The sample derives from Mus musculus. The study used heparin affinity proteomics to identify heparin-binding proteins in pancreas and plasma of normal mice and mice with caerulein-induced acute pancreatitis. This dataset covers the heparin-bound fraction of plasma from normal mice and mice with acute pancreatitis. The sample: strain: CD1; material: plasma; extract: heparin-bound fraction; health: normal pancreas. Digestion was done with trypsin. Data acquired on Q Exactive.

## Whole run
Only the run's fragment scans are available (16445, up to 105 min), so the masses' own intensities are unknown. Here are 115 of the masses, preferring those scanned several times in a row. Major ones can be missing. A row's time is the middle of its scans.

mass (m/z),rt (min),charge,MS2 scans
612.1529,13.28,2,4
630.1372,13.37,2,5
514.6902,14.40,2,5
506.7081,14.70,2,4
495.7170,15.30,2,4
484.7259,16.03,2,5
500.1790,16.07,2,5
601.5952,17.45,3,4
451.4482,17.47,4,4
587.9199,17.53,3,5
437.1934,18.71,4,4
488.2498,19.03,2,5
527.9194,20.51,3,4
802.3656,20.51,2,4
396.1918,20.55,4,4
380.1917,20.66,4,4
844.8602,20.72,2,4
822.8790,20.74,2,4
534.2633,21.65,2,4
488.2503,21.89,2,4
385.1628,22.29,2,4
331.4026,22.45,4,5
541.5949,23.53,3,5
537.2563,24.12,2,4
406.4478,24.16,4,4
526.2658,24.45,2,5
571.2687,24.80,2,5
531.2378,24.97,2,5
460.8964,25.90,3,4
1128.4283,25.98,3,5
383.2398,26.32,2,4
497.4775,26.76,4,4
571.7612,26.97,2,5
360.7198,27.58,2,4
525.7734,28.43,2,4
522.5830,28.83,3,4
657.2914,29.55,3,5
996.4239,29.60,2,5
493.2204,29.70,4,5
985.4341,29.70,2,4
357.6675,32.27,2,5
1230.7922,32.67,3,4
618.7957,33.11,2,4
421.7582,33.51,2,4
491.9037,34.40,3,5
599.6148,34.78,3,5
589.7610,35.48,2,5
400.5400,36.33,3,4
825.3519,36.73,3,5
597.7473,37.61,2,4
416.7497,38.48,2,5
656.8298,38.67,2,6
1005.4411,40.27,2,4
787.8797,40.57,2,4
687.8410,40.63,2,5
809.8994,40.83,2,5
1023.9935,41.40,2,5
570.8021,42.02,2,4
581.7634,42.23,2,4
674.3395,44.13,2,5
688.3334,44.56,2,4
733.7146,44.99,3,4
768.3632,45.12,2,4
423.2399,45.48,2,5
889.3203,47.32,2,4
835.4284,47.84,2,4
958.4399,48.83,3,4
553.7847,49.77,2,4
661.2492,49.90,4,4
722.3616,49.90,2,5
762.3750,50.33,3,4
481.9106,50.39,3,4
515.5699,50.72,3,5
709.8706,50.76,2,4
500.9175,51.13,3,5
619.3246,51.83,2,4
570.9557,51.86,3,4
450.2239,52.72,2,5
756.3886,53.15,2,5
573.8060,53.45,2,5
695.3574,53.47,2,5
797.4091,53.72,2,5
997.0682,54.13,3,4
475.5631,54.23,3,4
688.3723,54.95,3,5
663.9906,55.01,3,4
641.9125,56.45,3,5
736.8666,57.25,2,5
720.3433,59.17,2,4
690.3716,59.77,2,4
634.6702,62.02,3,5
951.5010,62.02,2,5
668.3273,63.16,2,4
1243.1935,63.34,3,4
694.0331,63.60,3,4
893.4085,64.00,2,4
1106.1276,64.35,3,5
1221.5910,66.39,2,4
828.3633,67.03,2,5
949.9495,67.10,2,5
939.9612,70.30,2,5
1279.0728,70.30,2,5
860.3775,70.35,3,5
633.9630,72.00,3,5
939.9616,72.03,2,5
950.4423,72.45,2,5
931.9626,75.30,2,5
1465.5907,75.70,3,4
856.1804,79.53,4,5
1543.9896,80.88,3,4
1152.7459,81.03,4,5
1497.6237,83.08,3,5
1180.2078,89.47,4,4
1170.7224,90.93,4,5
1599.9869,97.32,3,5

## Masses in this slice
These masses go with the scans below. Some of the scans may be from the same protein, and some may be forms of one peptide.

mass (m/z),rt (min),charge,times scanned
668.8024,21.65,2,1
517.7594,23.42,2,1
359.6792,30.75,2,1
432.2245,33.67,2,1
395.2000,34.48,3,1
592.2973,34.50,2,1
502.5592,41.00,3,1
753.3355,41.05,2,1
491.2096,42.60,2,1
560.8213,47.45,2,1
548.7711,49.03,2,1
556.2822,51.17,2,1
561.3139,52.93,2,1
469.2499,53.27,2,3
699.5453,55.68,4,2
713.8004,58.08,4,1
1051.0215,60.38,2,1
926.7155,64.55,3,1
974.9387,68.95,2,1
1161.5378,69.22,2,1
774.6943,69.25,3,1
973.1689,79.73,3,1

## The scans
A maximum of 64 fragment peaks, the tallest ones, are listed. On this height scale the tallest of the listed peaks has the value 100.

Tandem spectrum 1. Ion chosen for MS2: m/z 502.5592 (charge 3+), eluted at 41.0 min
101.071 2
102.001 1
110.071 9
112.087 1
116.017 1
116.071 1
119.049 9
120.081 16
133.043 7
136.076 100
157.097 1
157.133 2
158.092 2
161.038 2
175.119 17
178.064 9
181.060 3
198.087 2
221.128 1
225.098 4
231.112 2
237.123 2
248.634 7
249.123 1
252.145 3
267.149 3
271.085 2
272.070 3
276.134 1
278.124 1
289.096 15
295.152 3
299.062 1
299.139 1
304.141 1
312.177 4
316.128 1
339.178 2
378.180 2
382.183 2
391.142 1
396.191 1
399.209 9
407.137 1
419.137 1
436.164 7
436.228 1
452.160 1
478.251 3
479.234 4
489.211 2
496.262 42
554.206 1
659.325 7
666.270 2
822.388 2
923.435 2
Peptide call: C[Carbamidomethyl]QFFTYYPSHR
Conf.: 99%
From: Coagulation factor XI (F11, Q91Y47)
Ion assignments: imm Q at 101.071, imm H at 110.071, imm R-NH3 at 112.087, imm F at 120.081, a1 at 133.043, imm Y at 136.076, y1-NH3 at 158.092, y1 at 175.119, internal FT-CO at 221.128, internal SH at 225.098, internal FT-H2O at 231.112, y4²⁺ at 248.634, internal FT at 249.123, b2-H2O at 271.085, b2-NH3 at 272.070, internal QF at 276.134, b2 at 289.096, y2-NH3 at 295.152, y2 at 312.177, internal FFT-H2O at 378.180, y3-NH3 at 382.183, internal FFT at 396.191, y3 at 399.209, b3-NH3 at 419.137, b3 at 436.164, y4-H2O at 478.251, y4-NH3 at 479.234, y4 at 496.262, y5 at 659.325, y6 at 822.388, y7 at 923.435

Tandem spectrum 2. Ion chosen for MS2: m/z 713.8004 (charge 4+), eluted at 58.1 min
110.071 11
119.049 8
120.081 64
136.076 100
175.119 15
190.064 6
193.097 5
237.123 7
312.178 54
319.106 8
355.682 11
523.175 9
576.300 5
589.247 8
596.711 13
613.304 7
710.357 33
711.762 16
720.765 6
Peptide call: [Carbamidomethyl]-C[Carbamidomethyl]TDDAHC[Carbamidomethyl]QFFTYATGYFPSVDHR
Conf.: 30%
Next best: C[Carbamidomethyl]TDDAH[Carbamidomethyl]C[Carbamidomethyl]QFFTYATGYFPSVDHR (5%)
Same sequence; the site is what is uncertain.
From: Coagulation factor XI (F11, Q91Y47), if the peptide is right
Ion assignments for the first candidate: imm H at 110.071, imm F at 120.081, imm Y at 136.076, y1 at 175.119, a1 at 190.064, y2 at 312.178, b2 at 319.106, y6²⁺ at 355.682, b8²⁺ at 523.175, b9²⁺ at 596.711, y5 at 613.304, y6 at 710.357, b11-H2O²⁺ at 711.762, b11²⁺ at 720.765

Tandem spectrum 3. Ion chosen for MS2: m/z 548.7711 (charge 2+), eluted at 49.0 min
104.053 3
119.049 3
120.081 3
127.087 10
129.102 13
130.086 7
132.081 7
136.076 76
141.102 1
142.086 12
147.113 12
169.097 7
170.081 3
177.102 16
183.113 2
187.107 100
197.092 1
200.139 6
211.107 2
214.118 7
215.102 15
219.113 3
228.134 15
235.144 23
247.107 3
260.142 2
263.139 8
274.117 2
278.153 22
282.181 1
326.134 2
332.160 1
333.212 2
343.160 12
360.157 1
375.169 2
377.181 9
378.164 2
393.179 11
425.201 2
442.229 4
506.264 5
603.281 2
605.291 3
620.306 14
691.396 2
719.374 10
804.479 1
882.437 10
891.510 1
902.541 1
Peptide call: DVYVNLDMK
Conf.: 99%
From: Coagulation factor XI (F11, Q91Y47)
Ion assignments: imm M at 104.053, y1-H2O at 129.102, y1-NH3 at 130.086, imm Y at 136.076, y1 at 147.113, a2 at 187.107, b2-H2O at 197.092, internal NL-CO at 200.139, internal VN at 214.118, b2 at 215.102, internal NL at 228.134, internal VY-CO at 235.144, y2-H2O at 260.142, internal VY at 263.139, y2 at 278.153, internal NLD at 343.160, b3-H2O at 360.157, y3-H2O at 375.169, internal YVN at 377.181, b3 at 378.164, y3 at 393.179, internal VNLD at 442.229, y4 at 506.264, y5-NH3 at 603.281, y5 at 620.306, y6 at 719.374, y7 at 882.437

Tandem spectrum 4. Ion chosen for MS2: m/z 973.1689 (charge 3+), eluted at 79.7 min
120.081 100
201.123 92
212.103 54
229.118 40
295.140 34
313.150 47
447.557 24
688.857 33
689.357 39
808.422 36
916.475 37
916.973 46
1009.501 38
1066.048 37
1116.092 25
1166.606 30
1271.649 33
Peptide call: DIFPNTVLADLNIDSVVAPDAFVC[Carbamidomethyl]RR
Conf.: 90%
From: Coagulation factor XI (F11, Q91Y47)
Ion assignments: imm F at 120.081, a2 at 201.123, internal PN at 212.103, b2 at 229.118, internal PNT-H2O at 295.140, internal PNT at 313.150, y12²⁺ at 688.857, y12²⁺ 13C at 689.357, y6 at 808.422, y16²⁺ at 916.475, y16²⁺ 13C at 916.973, y18²⁺ at 1009.501, y19²⁺ at 1066.048, y23²⁺ at 1271.649

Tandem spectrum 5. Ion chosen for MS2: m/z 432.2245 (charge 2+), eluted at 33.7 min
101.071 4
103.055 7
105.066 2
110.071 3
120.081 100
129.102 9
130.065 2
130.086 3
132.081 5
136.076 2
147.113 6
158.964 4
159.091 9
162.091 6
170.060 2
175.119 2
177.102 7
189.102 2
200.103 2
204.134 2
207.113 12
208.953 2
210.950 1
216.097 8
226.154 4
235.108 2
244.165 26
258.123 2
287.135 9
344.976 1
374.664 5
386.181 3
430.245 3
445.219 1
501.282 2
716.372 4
Peptide call: FSQAWPK
Conf.: 99%
From: Coagulation factor XI (F11, Q91Y47)
Ion assignments: imm Q at 101.071, imm F at 120.081, y1-H2O at 129.102, y1-NH3 at 130.086, y1 at 147.113, imm W at 159.091, internal QA at 200.103, a2 at 207.113, internal SQ at 216.097, y2-H2O at 226.154, b2 at 235.108, y2 at 244.165, internal AW at 258.123, internal SQA at 287.135, internal QAW at 386.181, y3 at 430.245, y4 at 501.282, y6 at 716.372

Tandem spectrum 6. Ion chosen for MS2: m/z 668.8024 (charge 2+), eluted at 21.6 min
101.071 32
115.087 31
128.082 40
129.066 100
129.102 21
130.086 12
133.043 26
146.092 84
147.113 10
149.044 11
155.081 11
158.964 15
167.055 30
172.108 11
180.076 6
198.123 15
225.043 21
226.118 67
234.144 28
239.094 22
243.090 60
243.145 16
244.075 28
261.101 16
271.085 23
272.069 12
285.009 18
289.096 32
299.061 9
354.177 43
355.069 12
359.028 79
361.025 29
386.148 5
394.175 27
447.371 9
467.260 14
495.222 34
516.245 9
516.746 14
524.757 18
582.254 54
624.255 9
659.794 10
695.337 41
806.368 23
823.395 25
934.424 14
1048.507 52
Peptide call: QC[Carbamidomethyl]PQQLSTC[Carbamidomethyl]SK
Conf.: 99%
From: Coagulation factor XI (F11, Q91Y47)
Ion assignments: a1 at 101.071, y1-H2O at 129.102, y1-NH3 at 130.086, imm C(cam) at 133.043, y1 at 147.113, y2 at 234.144, a2 at 261.101, b2-H2O at 271.085, b2-NH3 at 272.069, b2 at 289.096, internal PQQ at 354.177, b3 at 386.148, y3 at 394.175, internal PQQL at 467.260, y4 at 495.222, y9-NH3²⁺ at 516.245, y9²⁺ at 524.757, y5 at 582.254, b5-H2O at 624.255, prec-H2O²⁺ at 659.794, y6 at 695.337, y7-NH3 at 806.368, y7 at 823.395, y8-NH3 at 934.424, y9 at 1048.507

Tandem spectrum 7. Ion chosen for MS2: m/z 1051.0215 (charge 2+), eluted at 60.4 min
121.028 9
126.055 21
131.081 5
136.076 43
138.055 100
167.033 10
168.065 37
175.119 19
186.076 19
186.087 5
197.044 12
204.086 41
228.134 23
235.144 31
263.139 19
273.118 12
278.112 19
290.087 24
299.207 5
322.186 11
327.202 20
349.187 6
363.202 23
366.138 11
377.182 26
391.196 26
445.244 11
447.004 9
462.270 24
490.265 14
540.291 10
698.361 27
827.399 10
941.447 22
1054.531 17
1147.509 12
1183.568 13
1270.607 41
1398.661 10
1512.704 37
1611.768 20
Peptide call: VYGGIVNQSEINEGTAFFR
Conf.: 99%
From: Coagulation factor XI (F11, Q91Y47)
Ion assignments: imm Y at 136.076, y1 at 175.119, internal IN at 228.134, a2 at 235.144, b2 at 263.139, internal YGG at 278.112, y2 at 322.186, internal IVN at 327.202, a4 at 349.187, b4 at 377.182, internal YGGI at 391.196, a5 at 462.270, b5 at 490.265, y4 at 540.291, y6 at 698.361, y7 at 827.399, y8 at 941.447, y9 at 1054.531, y10 at 1183.568, y11 at 1270.607, y12 at 1398.661, y13 at 1512.704, y14 at 1611.768

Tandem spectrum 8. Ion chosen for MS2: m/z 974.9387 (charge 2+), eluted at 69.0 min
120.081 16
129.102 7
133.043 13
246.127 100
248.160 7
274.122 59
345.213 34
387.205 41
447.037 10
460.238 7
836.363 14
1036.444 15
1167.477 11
Peptide call: C[Carbamidomethyl]LLFTFMAESSSDDPTK
Conf.: 99%
From: Coagulation factor XI (F11, Q91Y47)
Ion assignments: imm F at 120.081, y1-H2O at 129.102, a1 at 133.043, a2 at 246.127, y2 at 248.160, b2 at 274.122, y3 at 345.213, b3 at 387.205, y4 at 460.238, y8 at 836.363, y10 at 1036.444, y11 at 1167.477

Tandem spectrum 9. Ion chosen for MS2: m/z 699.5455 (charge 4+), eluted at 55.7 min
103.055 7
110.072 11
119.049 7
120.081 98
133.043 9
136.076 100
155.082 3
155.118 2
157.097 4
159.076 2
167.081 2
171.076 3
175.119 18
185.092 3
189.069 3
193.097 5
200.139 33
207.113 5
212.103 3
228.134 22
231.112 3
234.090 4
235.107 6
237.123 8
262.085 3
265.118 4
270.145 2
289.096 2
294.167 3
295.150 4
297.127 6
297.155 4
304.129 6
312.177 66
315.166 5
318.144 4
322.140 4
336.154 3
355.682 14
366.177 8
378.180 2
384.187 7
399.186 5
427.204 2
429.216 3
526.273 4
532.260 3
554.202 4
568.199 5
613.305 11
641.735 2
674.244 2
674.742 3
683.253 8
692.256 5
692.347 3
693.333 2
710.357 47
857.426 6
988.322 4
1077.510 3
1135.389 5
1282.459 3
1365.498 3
Peptide call: C[Carbamidomethyl]TDDAHC[Carbamidomethyl]QFFTYATGYFPSVDHR
Conf.: 99%
From: Coagulation factor XI (F11, Q91Y47)
Ion assignments: imm H at 110.072, imm F at 120.081, a1 at 133.043, imm Y at 136.076, internal PS-CO at 157.097, internal TG at 159.076, internal PS-H2O at 167.081, y1 at 175.119, internal PS at 185.092, internal YA-CO at 207.113, a2 at 234.090, internal YA at 235.107, internal TY-CO at 237.123, b2 at 262.085, internal TY at 265.118, internal C[Carbamidomethyl]Q at 289.096, y2-H2O at 294.167, y2-NH3 at 295.150, internal TGY-H2O at 304.129, y2 at 312.177, internal TYA-H2O at 318.144, internal TGY at 322.140, internal TYA at 336.154, y6²⁺ at 355.682, internal PSVD at 399.186, y3 at 427.204, y7²⁺ at 429.216, y4 at 526.273, b9²⁺ at 568.199, y5 at 613.305, b10²⁺ at 641.735, b11-H2O²⁺ at 683.253, b11²⁺ at 692.256, y6-H2O at 692.347, y6-NH3 at 693.333, y6 at 710.357, y7 at 857.426, b8 at 988.322, y9 at 1077.510, b9 at 1135.389, b10 at 1282.459, b11-H2O at 1365.498

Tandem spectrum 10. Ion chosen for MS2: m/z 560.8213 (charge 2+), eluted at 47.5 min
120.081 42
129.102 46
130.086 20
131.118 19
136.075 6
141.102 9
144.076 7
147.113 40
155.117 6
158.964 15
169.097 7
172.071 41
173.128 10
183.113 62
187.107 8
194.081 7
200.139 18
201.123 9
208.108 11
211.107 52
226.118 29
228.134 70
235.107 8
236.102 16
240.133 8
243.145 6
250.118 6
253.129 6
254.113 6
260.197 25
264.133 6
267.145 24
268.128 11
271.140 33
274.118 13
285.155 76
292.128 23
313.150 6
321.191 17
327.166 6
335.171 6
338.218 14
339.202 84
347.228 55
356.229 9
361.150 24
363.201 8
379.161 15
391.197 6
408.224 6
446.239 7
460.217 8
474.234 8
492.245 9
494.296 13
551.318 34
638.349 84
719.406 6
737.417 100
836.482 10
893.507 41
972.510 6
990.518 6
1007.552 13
Peptide call: LNGVVSGFSLK
Conf.: 99%
From: Coagulation factor XI (F11, Q91Y47)
Ion assignments: imm F at 120.081, y1-H2O at 129.102, y1-NH3 at 130.086, internal NG-CO at 144.076, y1 at 147.113, internal VS-H2O at 169.097, internal NG at 172.071, internal SL-CO at 173.128, internal SL-H2O at 183.113, internal VS at 187.107, a2 at 200.139, internal SL at 201.123, b2-NH3 at 211.107, b2 at 228.134, internal FS at 235.107, y2 at 260.197, b3-H2O at 267.145, b3-NH3 at 268.128, internal NGV at 271.140, internal SGF-H2O at 274.118, b3 at 285.155, internal SGF at 292.128, y3 at 347.228, internal SGFS at 379.161, internal VSGF at 391.197, y4 at 494.296, y5 at 551.318, y6 at 638.349, y7-H2O at 719.406, y7 at 737.417, y8 at 836.482, y9 at 893.507, y10-NH3 at 990.518, y10 at 1007.552

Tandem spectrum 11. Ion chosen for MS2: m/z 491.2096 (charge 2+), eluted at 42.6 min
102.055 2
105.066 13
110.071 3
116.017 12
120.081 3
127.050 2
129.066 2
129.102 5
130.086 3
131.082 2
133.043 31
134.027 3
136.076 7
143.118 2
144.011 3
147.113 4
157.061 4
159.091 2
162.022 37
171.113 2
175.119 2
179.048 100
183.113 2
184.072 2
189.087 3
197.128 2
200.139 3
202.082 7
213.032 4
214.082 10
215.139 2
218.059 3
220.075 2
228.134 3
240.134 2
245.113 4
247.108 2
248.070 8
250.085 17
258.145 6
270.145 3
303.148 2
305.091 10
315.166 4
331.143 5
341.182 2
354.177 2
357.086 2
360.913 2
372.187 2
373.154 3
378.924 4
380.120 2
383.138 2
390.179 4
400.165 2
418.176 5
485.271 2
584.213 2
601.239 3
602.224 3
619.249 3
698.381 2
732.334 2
Peptide call: SC[Carbamidomethyl]GLSNLAC[Carbamidomethyl]
Conf.: 99%
From: Coagulation factor XI (F11, Q91Y47)
Ion assignments: imm C(cam) at 133.043, y1 at 179.048, a2 at 220.075, internal GLS-H2O at 240.134, b2 at 248.070, y2 at 250.085, internal GLS at 258.145, b3 at 305.091, internal LSN at 315.166, internal C[Carbamidomethyl]GL at 331.143, internal GLSN at 372.187, a4 at 390.179, b4-H2O at 400.165, b4 at 418.176, b6-H2O at 601.239, b6-NH3 at 602.224, b6 at 619.249, b7 at 732.334

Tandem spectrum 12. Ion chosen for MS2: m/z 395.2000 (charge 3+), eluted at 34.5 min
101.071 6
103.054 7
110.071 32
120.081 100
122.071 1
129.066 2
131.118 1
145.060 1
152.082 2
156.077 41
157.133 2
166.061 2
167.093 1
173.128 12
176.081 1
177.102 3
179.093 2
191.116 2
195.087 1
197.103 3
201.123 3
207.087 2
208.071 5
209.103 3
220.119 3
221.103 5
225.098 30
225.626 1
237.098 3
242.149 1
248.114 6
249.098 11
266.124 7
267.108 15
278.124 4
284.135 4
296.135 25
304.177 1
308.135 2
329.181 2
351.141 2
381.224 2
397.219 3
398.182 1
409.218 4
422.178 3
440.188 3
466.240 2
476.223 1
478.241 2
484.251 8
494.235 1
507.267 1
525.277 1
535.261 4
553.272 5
Peptide call: SHALSGFSLQH
Conf.: 99%
From: Coagulation factor XI (F11, Q91Y47)
Ion assignments: imm Q at 101.071, imm H at 110.071, imm F at 120.081, internal SG at 145.060, y1 at 156.077, internal LS-CO at 173.128, a2 at 197.103, internal LS at 201.123, b2-H2O at 207.087, internal HA at 209.103, b2 at 225.098, internal LQ at 242.149, y2-H2O at 266.124, y2-NH3 at 267.108, b3-H2O at 278.124, y2 at 284.135, b3 at 296.135, internal SLQ at 329.181, a4 at 381.224, y3 at 397.219, b4 at 409.218, y4-H2O at 466.240, b5-H2O at 478.241, y4 at 484.251, a6 at 525.277, b6-H2O at 535.261, b6 at 553.272

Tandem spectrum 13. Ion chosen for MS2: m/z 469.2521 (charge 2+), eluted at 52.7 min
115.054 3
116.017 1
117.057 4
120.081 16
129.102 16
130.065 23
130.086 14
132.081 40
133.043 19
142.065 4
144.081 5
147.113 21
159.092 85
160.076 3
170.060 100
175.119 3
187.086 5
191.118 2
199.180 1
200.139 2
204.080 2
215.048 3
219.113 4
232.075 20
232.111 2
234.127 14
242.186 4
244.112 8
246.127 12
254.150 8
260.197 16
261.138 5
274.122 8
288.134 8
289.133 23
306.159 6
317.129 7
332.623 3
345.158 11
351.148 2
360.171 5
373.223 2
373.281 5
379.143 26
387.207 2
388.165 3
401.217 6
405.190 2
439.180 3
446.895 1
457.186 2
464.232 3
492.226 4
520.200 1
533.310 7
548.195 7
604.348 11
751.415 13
Peptide call: WFAC[Carbamidomethyl]ILK
Conf.: 99%
From: Coagulation factor XI (F11, Q91Y47)
Ion assignments: imm F at 120.081, y1-H2O at 129.102, y1-NH3 at 130.086, imm C(cam) at 133.043, y1 at 147.113, imm W at 159.092, y2-H2O at 242.186, y2 at 260.197, a2 at 306.159, internal AC[Carbamidomethyl]I at 345.158, y3 at 373.281, internal FAC[Carbamidomethyl] at 379.143, internal C[Carbamidomethyl]IL at 387.207, b3 at 405.190, internal FAC[Carbamidomethyl]I at 492.226, y4 at 533.310, y5 at 604.348, y6 at 751.415

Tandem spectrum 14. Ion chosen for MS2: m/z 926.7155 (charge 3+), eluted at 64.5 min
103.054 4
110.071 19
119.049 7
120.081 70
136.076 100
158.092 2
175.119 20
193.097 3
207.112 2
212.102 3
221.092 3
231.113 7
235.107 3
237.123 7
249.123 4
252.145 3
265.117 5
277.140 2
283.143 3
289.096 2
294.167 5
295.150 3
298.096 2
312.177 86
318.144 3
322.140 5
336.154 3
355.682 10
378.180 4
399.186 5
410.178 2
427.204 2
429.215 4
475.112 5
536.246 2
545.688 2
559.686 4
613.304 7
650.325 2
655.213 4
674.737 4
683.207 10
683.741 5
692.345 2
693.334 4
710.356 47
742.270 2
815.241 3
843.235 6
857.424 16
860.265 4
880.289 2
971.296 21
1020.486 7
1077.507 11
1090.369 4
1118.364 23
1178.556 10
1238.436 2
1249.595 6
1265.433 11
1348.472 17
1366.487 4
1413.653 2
Compared with scan 9, the neutral mass is about 17.03 Da lighter. Recurring here: that scan's y2, y3, y5, y6, y6²⁺, y7, y7²⁺ and y9. Shifted by that mass, divided by the ion's charge: scan 9's b8 to 971.296, b9 to 1118.364, b9²⁺ to 559.686, b10 to 1265.433, b11²⁺ to 683.741.
Peptide call: C[Pyro-carbamidomethyl]TDDAHC[Carbamidomethyl]QFFTYATGYFPSVDHR
Conf.: 70%
From: Coagulation factor XI (F11, Q91Y47), if the peptide is right
Ion assignments: imm H at 110.071, imm F at 120.081, imm Y at 136.076, y1-NH3 at 158.092, y1 at 175.119, internal GY-CO at 193.097, internal YA-CO at 207.112, internal GY at 221.092, internal FT-H2O at 231.113, internal YA at 235.107, internal TY-CO at 237.123, internal FT at 249.123, internal TY at 265.117, internal C[Carbamidomethyl]Q at 289.096, y2-H2O at 294.167, y2-NH3 at 295.150, internal HC[Carbamidomethyl] at 298.096, y2 at 312.177, internal TYA-H2O at 318.144, internal TGY at 322.140, internal TYA at 336.154, y6²⁺ at 355.682, internal PSVD at 399.186, y3-NH3 at 410.178, y3 at 427.204, y7²⁺ at 429.215, b4 at 475.112, internal PSVDH at 536.246, b9²⁺ at 559.686, y5 at 613.304, a6 at 655.213, b11-H2O²⁺ at 674.737, b6 at 683.207, b11²⁺ at 683.741, y6-H2O at 692.345, y6-NH3 at 693.334, y6 at 710.356, a7 at 815.241, b7 at 843.235, y7 at 857.424, b8 at 971.296, y8 at 1020.486, y9 at 1077.507, a9 at 1090.369, b9 at 1118.364, y10 at 1178.556, y11 at 1249.595, b10 at 1265.433, b11-H2O at 1348.472, b11 at 1366.487

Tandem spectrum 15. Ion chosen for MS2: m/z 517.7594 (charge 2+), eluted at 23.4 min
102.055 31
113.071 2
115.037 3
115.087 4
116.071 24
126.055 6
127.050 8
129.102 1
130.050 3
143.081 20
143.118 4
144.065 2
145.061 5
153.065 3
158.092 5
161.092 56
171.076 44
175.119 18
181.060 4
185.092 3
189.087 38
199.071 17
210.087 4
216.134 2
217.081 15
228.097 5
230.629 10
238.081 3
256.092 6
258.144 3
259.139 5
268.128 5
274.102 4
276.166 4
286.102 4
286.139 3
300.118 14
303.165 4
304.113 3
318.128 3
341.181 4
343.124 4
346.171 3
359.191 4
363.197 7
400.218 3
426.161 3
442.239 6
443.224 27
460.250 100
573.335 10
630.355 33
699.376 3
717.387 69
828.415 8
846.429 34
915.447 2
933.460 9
Peptide call: TSESGLPSTR
Conf.: 99%
From: Coagulation factor XI (F11, Q91Y47)
Ion assignments: imm E at 102.055, internal SG-H2O at 127.050, internal SG at 145.061, y1-NH3 at 158.092, a2 at 161.092, b2-H2O at 171.076, y1 at 175.119, internal PS at 185.092, b2 at 189.087, internal SE-H2O at 199.071, internal SE at 217.081, internal ESG-H2O at 256.092, internal SGL at 258.144, y2-NH3 at 259.139, internal PST-H2O at 268.128, internal ESG at 274.102, y2 at 276.166, internal SES-H2O at 286.102, internal PST at 286.139, b3-H2O at 300.118, internal SES at 304.113, b3 at 318.128, y3-NH3 at 346.171, y3 at 363.197, y4-H2O at 442.239, y4-NH3 at 443.224, y4 at 460.250, y5 at 573.335, y6 at 630.355, y7-H2O at 699.376, y7 at 717.387, y8-H2O at 828.415, y8 at 846.429, y9-H2O at 915.447, y9 at 933.460

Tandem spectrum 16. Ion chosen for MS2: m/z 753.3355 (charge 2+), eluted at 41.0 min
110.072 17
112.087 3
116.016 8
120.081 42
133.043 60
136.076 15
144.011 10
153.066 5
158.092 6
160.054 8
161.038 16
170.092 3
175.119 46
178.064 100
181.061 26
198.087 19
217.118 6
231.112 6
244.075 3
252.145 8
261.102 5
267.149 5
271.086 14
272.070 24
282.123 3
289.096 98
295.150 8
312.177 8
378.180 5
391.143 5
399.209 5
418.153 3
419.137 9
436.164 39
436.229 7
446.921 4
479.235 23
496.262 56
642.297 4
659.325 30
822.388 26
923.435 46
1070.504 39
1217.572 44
Same neutral mass as scan 1, at another charge and at about the same time. Shared peaks include that scan's b3, y1, y2, y3, y4, y5, y6 and y7.
Peptide call: C[Carbamidomethyl]QFFTYYPSHR
Conf.: 99%
From: Coagulation factor XI (F11, Q91Y47)
Ion assignments: imm H at 110.072, imm R-NH3 at 112.087, imm F at 120.081, a1 at 133.043, imm Y at 136.076, y1-NH3 at 158.092, y1 at 175.119, a2 at 261.102, b2-H2O at 271.086, b2-NH3 at 272.070, b2 at 289.096, y2-NH3 at 295.150, y2 at 312.177, y3 at 399.209, b3-H2O at 418.153, b3-NH3 at 419.137, b3 at 436.164, y4-NH3 at 479.235, y4 at 496.262, y5-NH3 at 642.297, y5 at 659.325, y6 at 822.388, y7 at 923.435, y8 at 1070.504, y9 at 1217.572

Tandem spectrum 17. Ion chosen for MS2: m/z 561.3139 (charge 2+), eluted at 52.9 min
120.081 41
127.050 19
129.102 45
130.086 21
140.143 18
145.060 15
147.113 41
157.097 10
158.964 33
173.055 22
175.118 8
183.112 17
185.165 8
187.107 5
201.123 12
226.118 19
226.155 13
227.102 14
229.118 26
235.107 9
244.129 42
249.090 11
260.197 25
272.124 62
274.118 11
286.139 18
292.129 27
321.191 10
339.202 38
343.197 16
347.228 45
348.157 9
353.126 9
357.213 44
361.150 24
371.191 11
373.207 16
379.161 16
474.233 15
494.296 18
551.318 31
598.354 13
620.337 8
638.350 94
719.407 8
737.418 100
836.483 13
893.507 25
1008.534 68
Against scan 10, the neutral mass is about 0.99 Da heavier. The peaks in common include scan 10's y2, y3, y4, y5, y6, y7, y8 and y9. Moved by the same mass: that scan's b2 to 229.118, b3 to 286.139, y10 to 1008.534.
Peptide call: LN[Deamidated]GVVSGFSLK
Conf.: 99%
From: Coagulation factor XI (F11, Q91Y47)
Ion assignments: imm F at 120.081, internal SG-H2O at 127.050, y1-H2O at 129.102, y1-NH3 at 130.086, internal SG at 145.060, y1 at 147.113, internal GV at 157.097, internal N[Deamidated]G at 173.055, internal VS at 187.107, a2 at 201.123, internal VSG-H2O at 226.118, b2 at 229.118, internal FS at 235.107, internal VSG at 244.129, y2 at 260.197, internal N[Deamidated]GV at 272.124, internal SGF-H2O at 274.118, b3 at 286.139, internal SGF at 292.129, internal GVVS at 343.197, y3 at 347.228, internal N[Deamidated]GVV at 371.191, internal SGFS at 379.161, y4 at 494.296, y5 at 551.318, y6-H2O at 620.337, y6 at 638.350, y7-H2O at 719.407, y7 at 737.418, y8 at 836.483, y9 at 893.507, y10 at 1008.534

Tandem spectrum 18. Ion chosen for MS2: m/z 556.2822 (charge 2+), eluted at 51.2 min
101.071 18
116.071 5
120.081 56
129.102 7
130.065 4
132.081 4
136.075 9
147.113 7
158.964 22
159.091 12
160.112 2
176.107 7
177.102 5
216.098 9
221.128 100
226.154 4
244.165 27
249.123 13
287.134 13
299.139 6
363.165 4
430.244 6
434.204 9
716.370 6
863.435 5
Relative to scan 5, this peptide measures about 248.12 Da heavier. The peaks in common include scan 5's y1, y2, y3 and y6.
Peptide call: TFFSQAWPK
Conf.: 99%
From: Coagulation factor XI (F11, Q91Y47)
Ion assignments: imm Q at 101.071, imm F at 120.081, y1-H2O at 129.102, y1 at 147.113, imm W at 159.091, internal SQ at 216.098, a2 at 221.128, y2-H2O at 226.154, y2 at 244.165, b2 at 249.123, internal SQA at 287.134, internal FSQ at 363.165, y3 at 430.244, internal FSQA at 434.204, y6 at 716.370, y7 at 863.435

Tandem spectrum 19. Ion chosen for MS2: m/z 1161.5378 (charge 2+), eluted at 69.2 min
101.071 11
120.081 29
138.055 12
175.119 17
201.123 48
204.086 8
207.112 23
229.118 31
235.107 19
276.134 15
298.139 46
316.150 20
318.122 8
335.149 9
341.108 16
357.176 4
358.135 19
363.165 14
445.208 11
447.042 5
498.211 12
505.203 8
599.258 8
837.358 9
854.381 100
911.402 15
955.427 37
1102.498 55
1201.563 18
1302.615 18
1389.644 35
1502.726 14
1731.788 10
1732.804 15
Peptide call: DISFQGGDLSTVFTPSATYC[Carbamidomethyl]R
Conf.: 99%
From: Coagulation factor XI (F11, Q91Y47)
Ion assignments: imm Q at 101.071, imm F at 120.081, y1 at 175.119, a2 at 201.123, internal SF-CO at 207.112, b2 at 229.118, internal SF at 235.107, internal FQ at 276.134, b3-H2O at 298.139, b3 at 316.150, y2-NH3 at 318.122, y2 at 335.149, internal TPSA at 357.176, internal QGGD at 358.135, internal SFQ at 363.165, b4-H2O at 445.208, y3 at 498.211, y4 at 599.258, y7-NH3 at 837.358, y7 at 854.381, y8 at 955.427, y9 at 1102.498, y10 at 1201.563, y11 at 1302.615, y12 at 1389.644, y13 at 1502.726, y16 at 1731.788, y16 13C at 1732.804

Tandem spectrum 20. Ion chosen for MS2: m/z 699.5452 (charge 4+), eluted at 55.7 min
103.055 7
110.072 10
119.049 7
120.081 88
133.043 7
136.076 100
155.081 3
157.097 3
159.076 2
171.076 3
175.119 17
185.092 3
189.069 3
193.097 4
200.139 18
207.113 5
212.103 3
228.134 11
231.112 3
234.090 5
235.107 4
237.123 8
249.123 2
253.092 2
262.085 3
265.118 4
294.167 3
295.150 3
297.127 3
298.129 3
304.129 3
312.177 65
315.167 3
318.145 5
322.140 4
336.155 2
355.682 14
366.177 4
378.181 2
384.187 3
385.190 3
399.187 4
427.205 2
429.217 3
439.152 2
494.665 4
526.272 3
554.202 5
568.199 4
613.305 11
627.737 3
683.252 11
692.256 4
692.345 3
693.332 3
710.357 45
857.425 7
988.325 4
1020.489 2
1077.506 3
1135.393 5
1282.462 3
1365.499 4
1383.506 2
Same precursor as scan 9 and at about the same time. The peaks in common include scan 9's y3, y4, y5, y6, y6²⁺, y7, y7²⁺ and y9.
Peptide call: C[Carbamidomethyl]TDDAHC[Carbamidomethyl]QFFTYATGYFPSVDHR
Conf.: 99%
From: Coagulation factor XI (F11, Q91Y47)
Ion assignments: imm H at 110.072, imm F at 120.081, a1 at 133.043, imm Y at 136.076, internal PS-CO at 157.097, internal TG at 159.076, y1 at 175.119, internal PS at 185.092, internal YA-CO at 207.113, internal FT-H2O at 231.112, a2 at 234.090, internal YA at 235.107, internal TY-CO at 237.123, internal FT at 249.123, internal DH at 253.092, b2 at 262.085, internal TY at 265.118, y2-H2O at 294.167, y2-NH3 at 295.150, internal TGY-H2O at 304.129, y2 at 312.177, internal TYA-H2O at 318.145, internal TGY at 322.140, internal TYA at 336.155, y6²⁺ at 355.682, internal PSVD at 399.187, y3 at 427.205, y7²⁺ at 429.217, b8²⁺ at 494.665, y4 at 526.272, b9²⁺ at 568.199, y5 at 613.305, b11-H2O²⁺ at 683.252, b11²⁺ at 692.256, y6-H2O at 692.345, y6-NH3 at 693.332, y6 at 710.357, y7 at 857.425, b8 at 988.325, y8 at 1020.489, y9 at 1077.506, b9 at 1135.393, b10 at 1282.462, b11-H2O at 1365.499, b11 at 1383.506

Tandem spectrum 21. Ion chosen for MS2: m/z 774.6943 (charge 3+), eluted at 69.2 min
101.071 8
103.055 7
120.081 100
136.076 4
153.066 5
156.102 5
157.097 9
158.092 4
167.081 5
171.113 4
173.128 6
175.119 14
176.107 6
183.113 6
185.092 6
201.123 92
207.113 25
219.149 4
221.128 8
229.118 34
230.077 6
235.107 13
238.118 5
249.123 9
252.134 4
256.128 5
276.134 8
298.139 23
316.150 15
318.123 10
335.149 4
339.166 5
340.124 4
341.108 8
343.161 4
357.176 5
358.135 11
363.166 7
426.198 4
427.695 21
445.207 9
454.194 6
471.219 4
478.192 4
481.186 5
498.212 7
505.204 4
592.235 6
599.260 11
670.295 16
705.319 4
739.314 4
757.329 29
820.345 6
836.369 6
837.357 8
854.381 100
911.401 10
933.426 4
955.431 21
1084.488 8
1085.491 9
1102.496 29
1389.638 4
The same neutral mass as scan 19, in a different charge state and at about the same time. Recurring here: that scan's y1, y2, y3, y4, y7, y8, y9 and y12.
Peptide call: DISFQGGDLSTVFTPSATYC[Carbamidomethyl]R
Conf.: 99%
From: Coagulation factor XI (F11, Q91Y47)
Ion assignments: imm Q at 101.071, imm F at 120.081, imm Y at 136.076, internal PS-CO at 157.097, y1-NH3 at 158.092, internal PS-H2O at 167.081, y1 at 175.119, internal PS at 185.092, a2 at 201.123, internal SF-CO at 207.113, internal FT-CO at 221.128, b2 at 229.118, internal GGD at 230.077, internal SF at 235.107, internal PSA-H2O at 238.118, internal FT at 249.123, internal PSA at 256.128, internal FQ at 276.134, b3-H2O at 298.139, b3 at 316.150, y2-NH3 at 318.123, y2 at 335.149, internal GGDL at 343.161, internal TPSA at 357.176, internal QGGD at 358.135, internal SFQ at 363.166, y7²⁺ at 427.695, b4-H2O at 445.207, y3-NH3 at 481.186, y3 at 498.212, y4 at 599.260, y5 at 670.295, b7 at 705.319, y6-H2O at 739.314, y6 at 757.329, b8 at 820.345, y7-H2O at 836.369, y7-NH3 at 837.357, y7 at 854.381, b9 at 933.426, y8 at 955.431, y9-H2O at 1084.488, y9-H2O 13C at 1085.491, y9 at 1102.496, y12 at 1389.638

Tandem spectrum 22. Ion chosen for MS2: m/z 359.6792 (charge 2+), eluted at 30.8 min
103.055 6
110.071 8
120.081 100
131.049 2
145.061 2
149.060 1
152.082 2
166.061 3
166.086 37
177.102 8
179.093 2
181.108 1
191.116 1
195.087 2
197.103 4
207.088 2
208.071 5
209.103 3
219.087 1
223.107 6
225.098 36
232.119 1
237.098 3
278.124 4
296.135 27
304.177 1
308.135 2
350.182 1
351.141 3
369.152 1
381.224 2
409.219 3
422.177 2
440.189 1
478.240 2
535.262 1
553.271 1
Compared with scan 12, this peptide measures about 465.23 Da lighter. The peaks in common include scan 12's b2, b3, b4 and b6.
Peptide call: SHALSGF
Conf.: 95%
From: Coagulation factor XI (F11, Q91Y47)
Ion assignments: imm H at 110.071, imm F at 120.081, internal SG at 145.061, y1 at 166.086, internal HA-CO at 181.108, a2 at 197.103, b2-H2O at 207.088, internal HA at 209.103, y2 at 223.107, b2 at 225.098, b3-H2O at 278.124, b3 at 296.135, a4 at 381.224, b4 at 409.219, b5-H2O at 478.240, b6-H2O at 535.262, b6 at 553.271

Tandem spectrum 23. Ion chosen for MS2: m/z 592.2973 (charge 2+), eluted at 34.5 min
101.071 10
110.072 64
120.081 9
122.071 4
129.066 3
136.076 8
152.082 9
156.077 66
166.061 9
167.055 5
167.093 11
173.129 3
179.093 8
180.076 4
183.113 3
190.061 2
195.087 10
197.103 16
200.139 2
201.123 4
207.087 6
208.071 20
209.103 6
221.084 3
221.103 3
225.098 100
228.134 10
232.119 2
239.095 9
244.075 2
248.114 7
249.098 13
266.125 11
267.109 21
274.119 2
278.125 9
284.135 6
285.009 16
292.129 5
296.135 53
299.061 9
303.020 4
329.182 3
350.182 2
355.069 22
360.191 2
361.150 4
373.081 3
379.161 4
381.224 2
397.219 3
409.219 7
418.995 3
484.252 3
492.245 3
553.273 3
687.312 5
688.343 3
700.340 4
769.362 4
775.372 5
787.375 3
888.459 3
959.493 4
The same neutral mass as scan 12, in a different charge state and at about the same time. Recurring here: scan 12's b2, b3, b4, b6, y1, y2, y3 and y4.
Peptide call: SHALSGFSLQH
Conf.: 99%
From: Coagulation factor XI (F11, Q91Y47)
Ion assignments: imm Q at 101.071, imm H at 110.072, imm F at 120.081, y1 at 156.077, internal LS-CO at 173.129, internal LS-H2O at 183.113, a2 at 197.103, internal LS at 201.123, b2-H2O at 207.087, internal HA at 209.103, b2 at 225.098, y2-H2O at 266.125, y2-NH3 at 267.109, internal SGF-H2O at 274.119, b3-H2O at 278.125, y2 at 284.135, internal SGF at 292.129, b3 at 296.135, internal SLQ at 329.182, internal SGFS at 379.161, a4 at 381.224, y3 at 397.219, b4 at 409.219, y4 at 484.252, b6 at 553.273, y6 at 688.343, b7 at 700.340, b8-H2O at 769.362, y7 at 775.372, b8 at 787.375, y8 at 888.459, y9 at 959.493

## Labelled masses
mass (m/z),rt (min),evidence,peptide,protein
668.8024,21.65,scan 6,QC[Carbamidomethyl]PQQLSTC[Carbamidomethyl]SK,F11
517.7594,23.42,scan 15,TSESGLPSTR,F11
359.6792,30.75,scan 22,SHALSGF,F11
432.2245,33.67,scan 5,FSQAWPK,F11
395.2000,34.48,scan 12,SHALSGFSLQH,F11
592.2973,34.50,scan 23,SHALSGFSLQH,F11
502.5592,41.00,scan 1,C[Carbamidomethyl]QFFTYYPSHR,F11
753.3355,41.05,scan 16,C[Carbamidomethyl]QFFTYYPSHR,F11
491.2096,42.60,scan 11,SC[Carbamidomethyl]GLSNLAC[Carbamidomethyl],F11
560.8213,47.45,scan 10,LNGVVSGFSLK,F11
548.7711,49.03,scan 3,DVYVNLDMK,F11
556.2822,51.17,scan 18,TFFSQAWPK,F11
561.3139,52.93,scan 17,LN[Deamidated]GVVSGFSLK,F11
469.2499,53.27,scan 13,WFAC[Carbamidomethyl]ILK,F11
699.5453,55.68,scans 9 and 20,C[Carbamidomethyl]TDDAHC[Carbamidomethyl]QFFTYATGYFPSVDHR,F11
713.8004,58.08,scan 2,[Carbamidomethyl]-C[Carbamidomethyl]TDDAHC[Carbamidomethyl]QFFTYATGYFPSVDHR (only a guess),"F11, if the peptide is right"
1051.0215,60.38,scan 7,VYGGIVNQSEINEGTAFFR,F11
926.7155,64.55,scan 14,C[Pyro-carbamidomethyl]TDDAHC[Carbamidomethyl]QFFTYATGYFPSVDHR (uncertain),"F11, if the peptide is right"
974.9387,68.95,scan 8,C[Carbamidomethyl]LLFTFMAESSSDDPTK,F11
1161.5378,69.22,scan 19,DISFQGGDLSTVFTPSATYC[Carbamidomethyl]R,F11
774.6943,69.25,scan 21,DISFQGGDLSTVFTPSATYC[Carbamidomethyl]R,F11
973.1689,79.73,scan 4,DIFPNTVLADLNIDSVVAPDAFVC[Carbamidomethyl]RR,F11

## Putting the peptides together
- Scans 1, 3, 4, 5, 6, 7, 8, 9, 10, 11, 12, 13, 15, 16, 17, 18, 19, 20, 21, 22 and 23: 16 peptides of Coagulation factor XI (F11, Q91Y47). These scans cover residues 27-47, 56-79, 102-121, 140-162, 181-200, 203-228, 240-248, 259-268, 272-282, 327-337 and 443-461 of its 624 residues. Scans 2 and 14 may belong here too.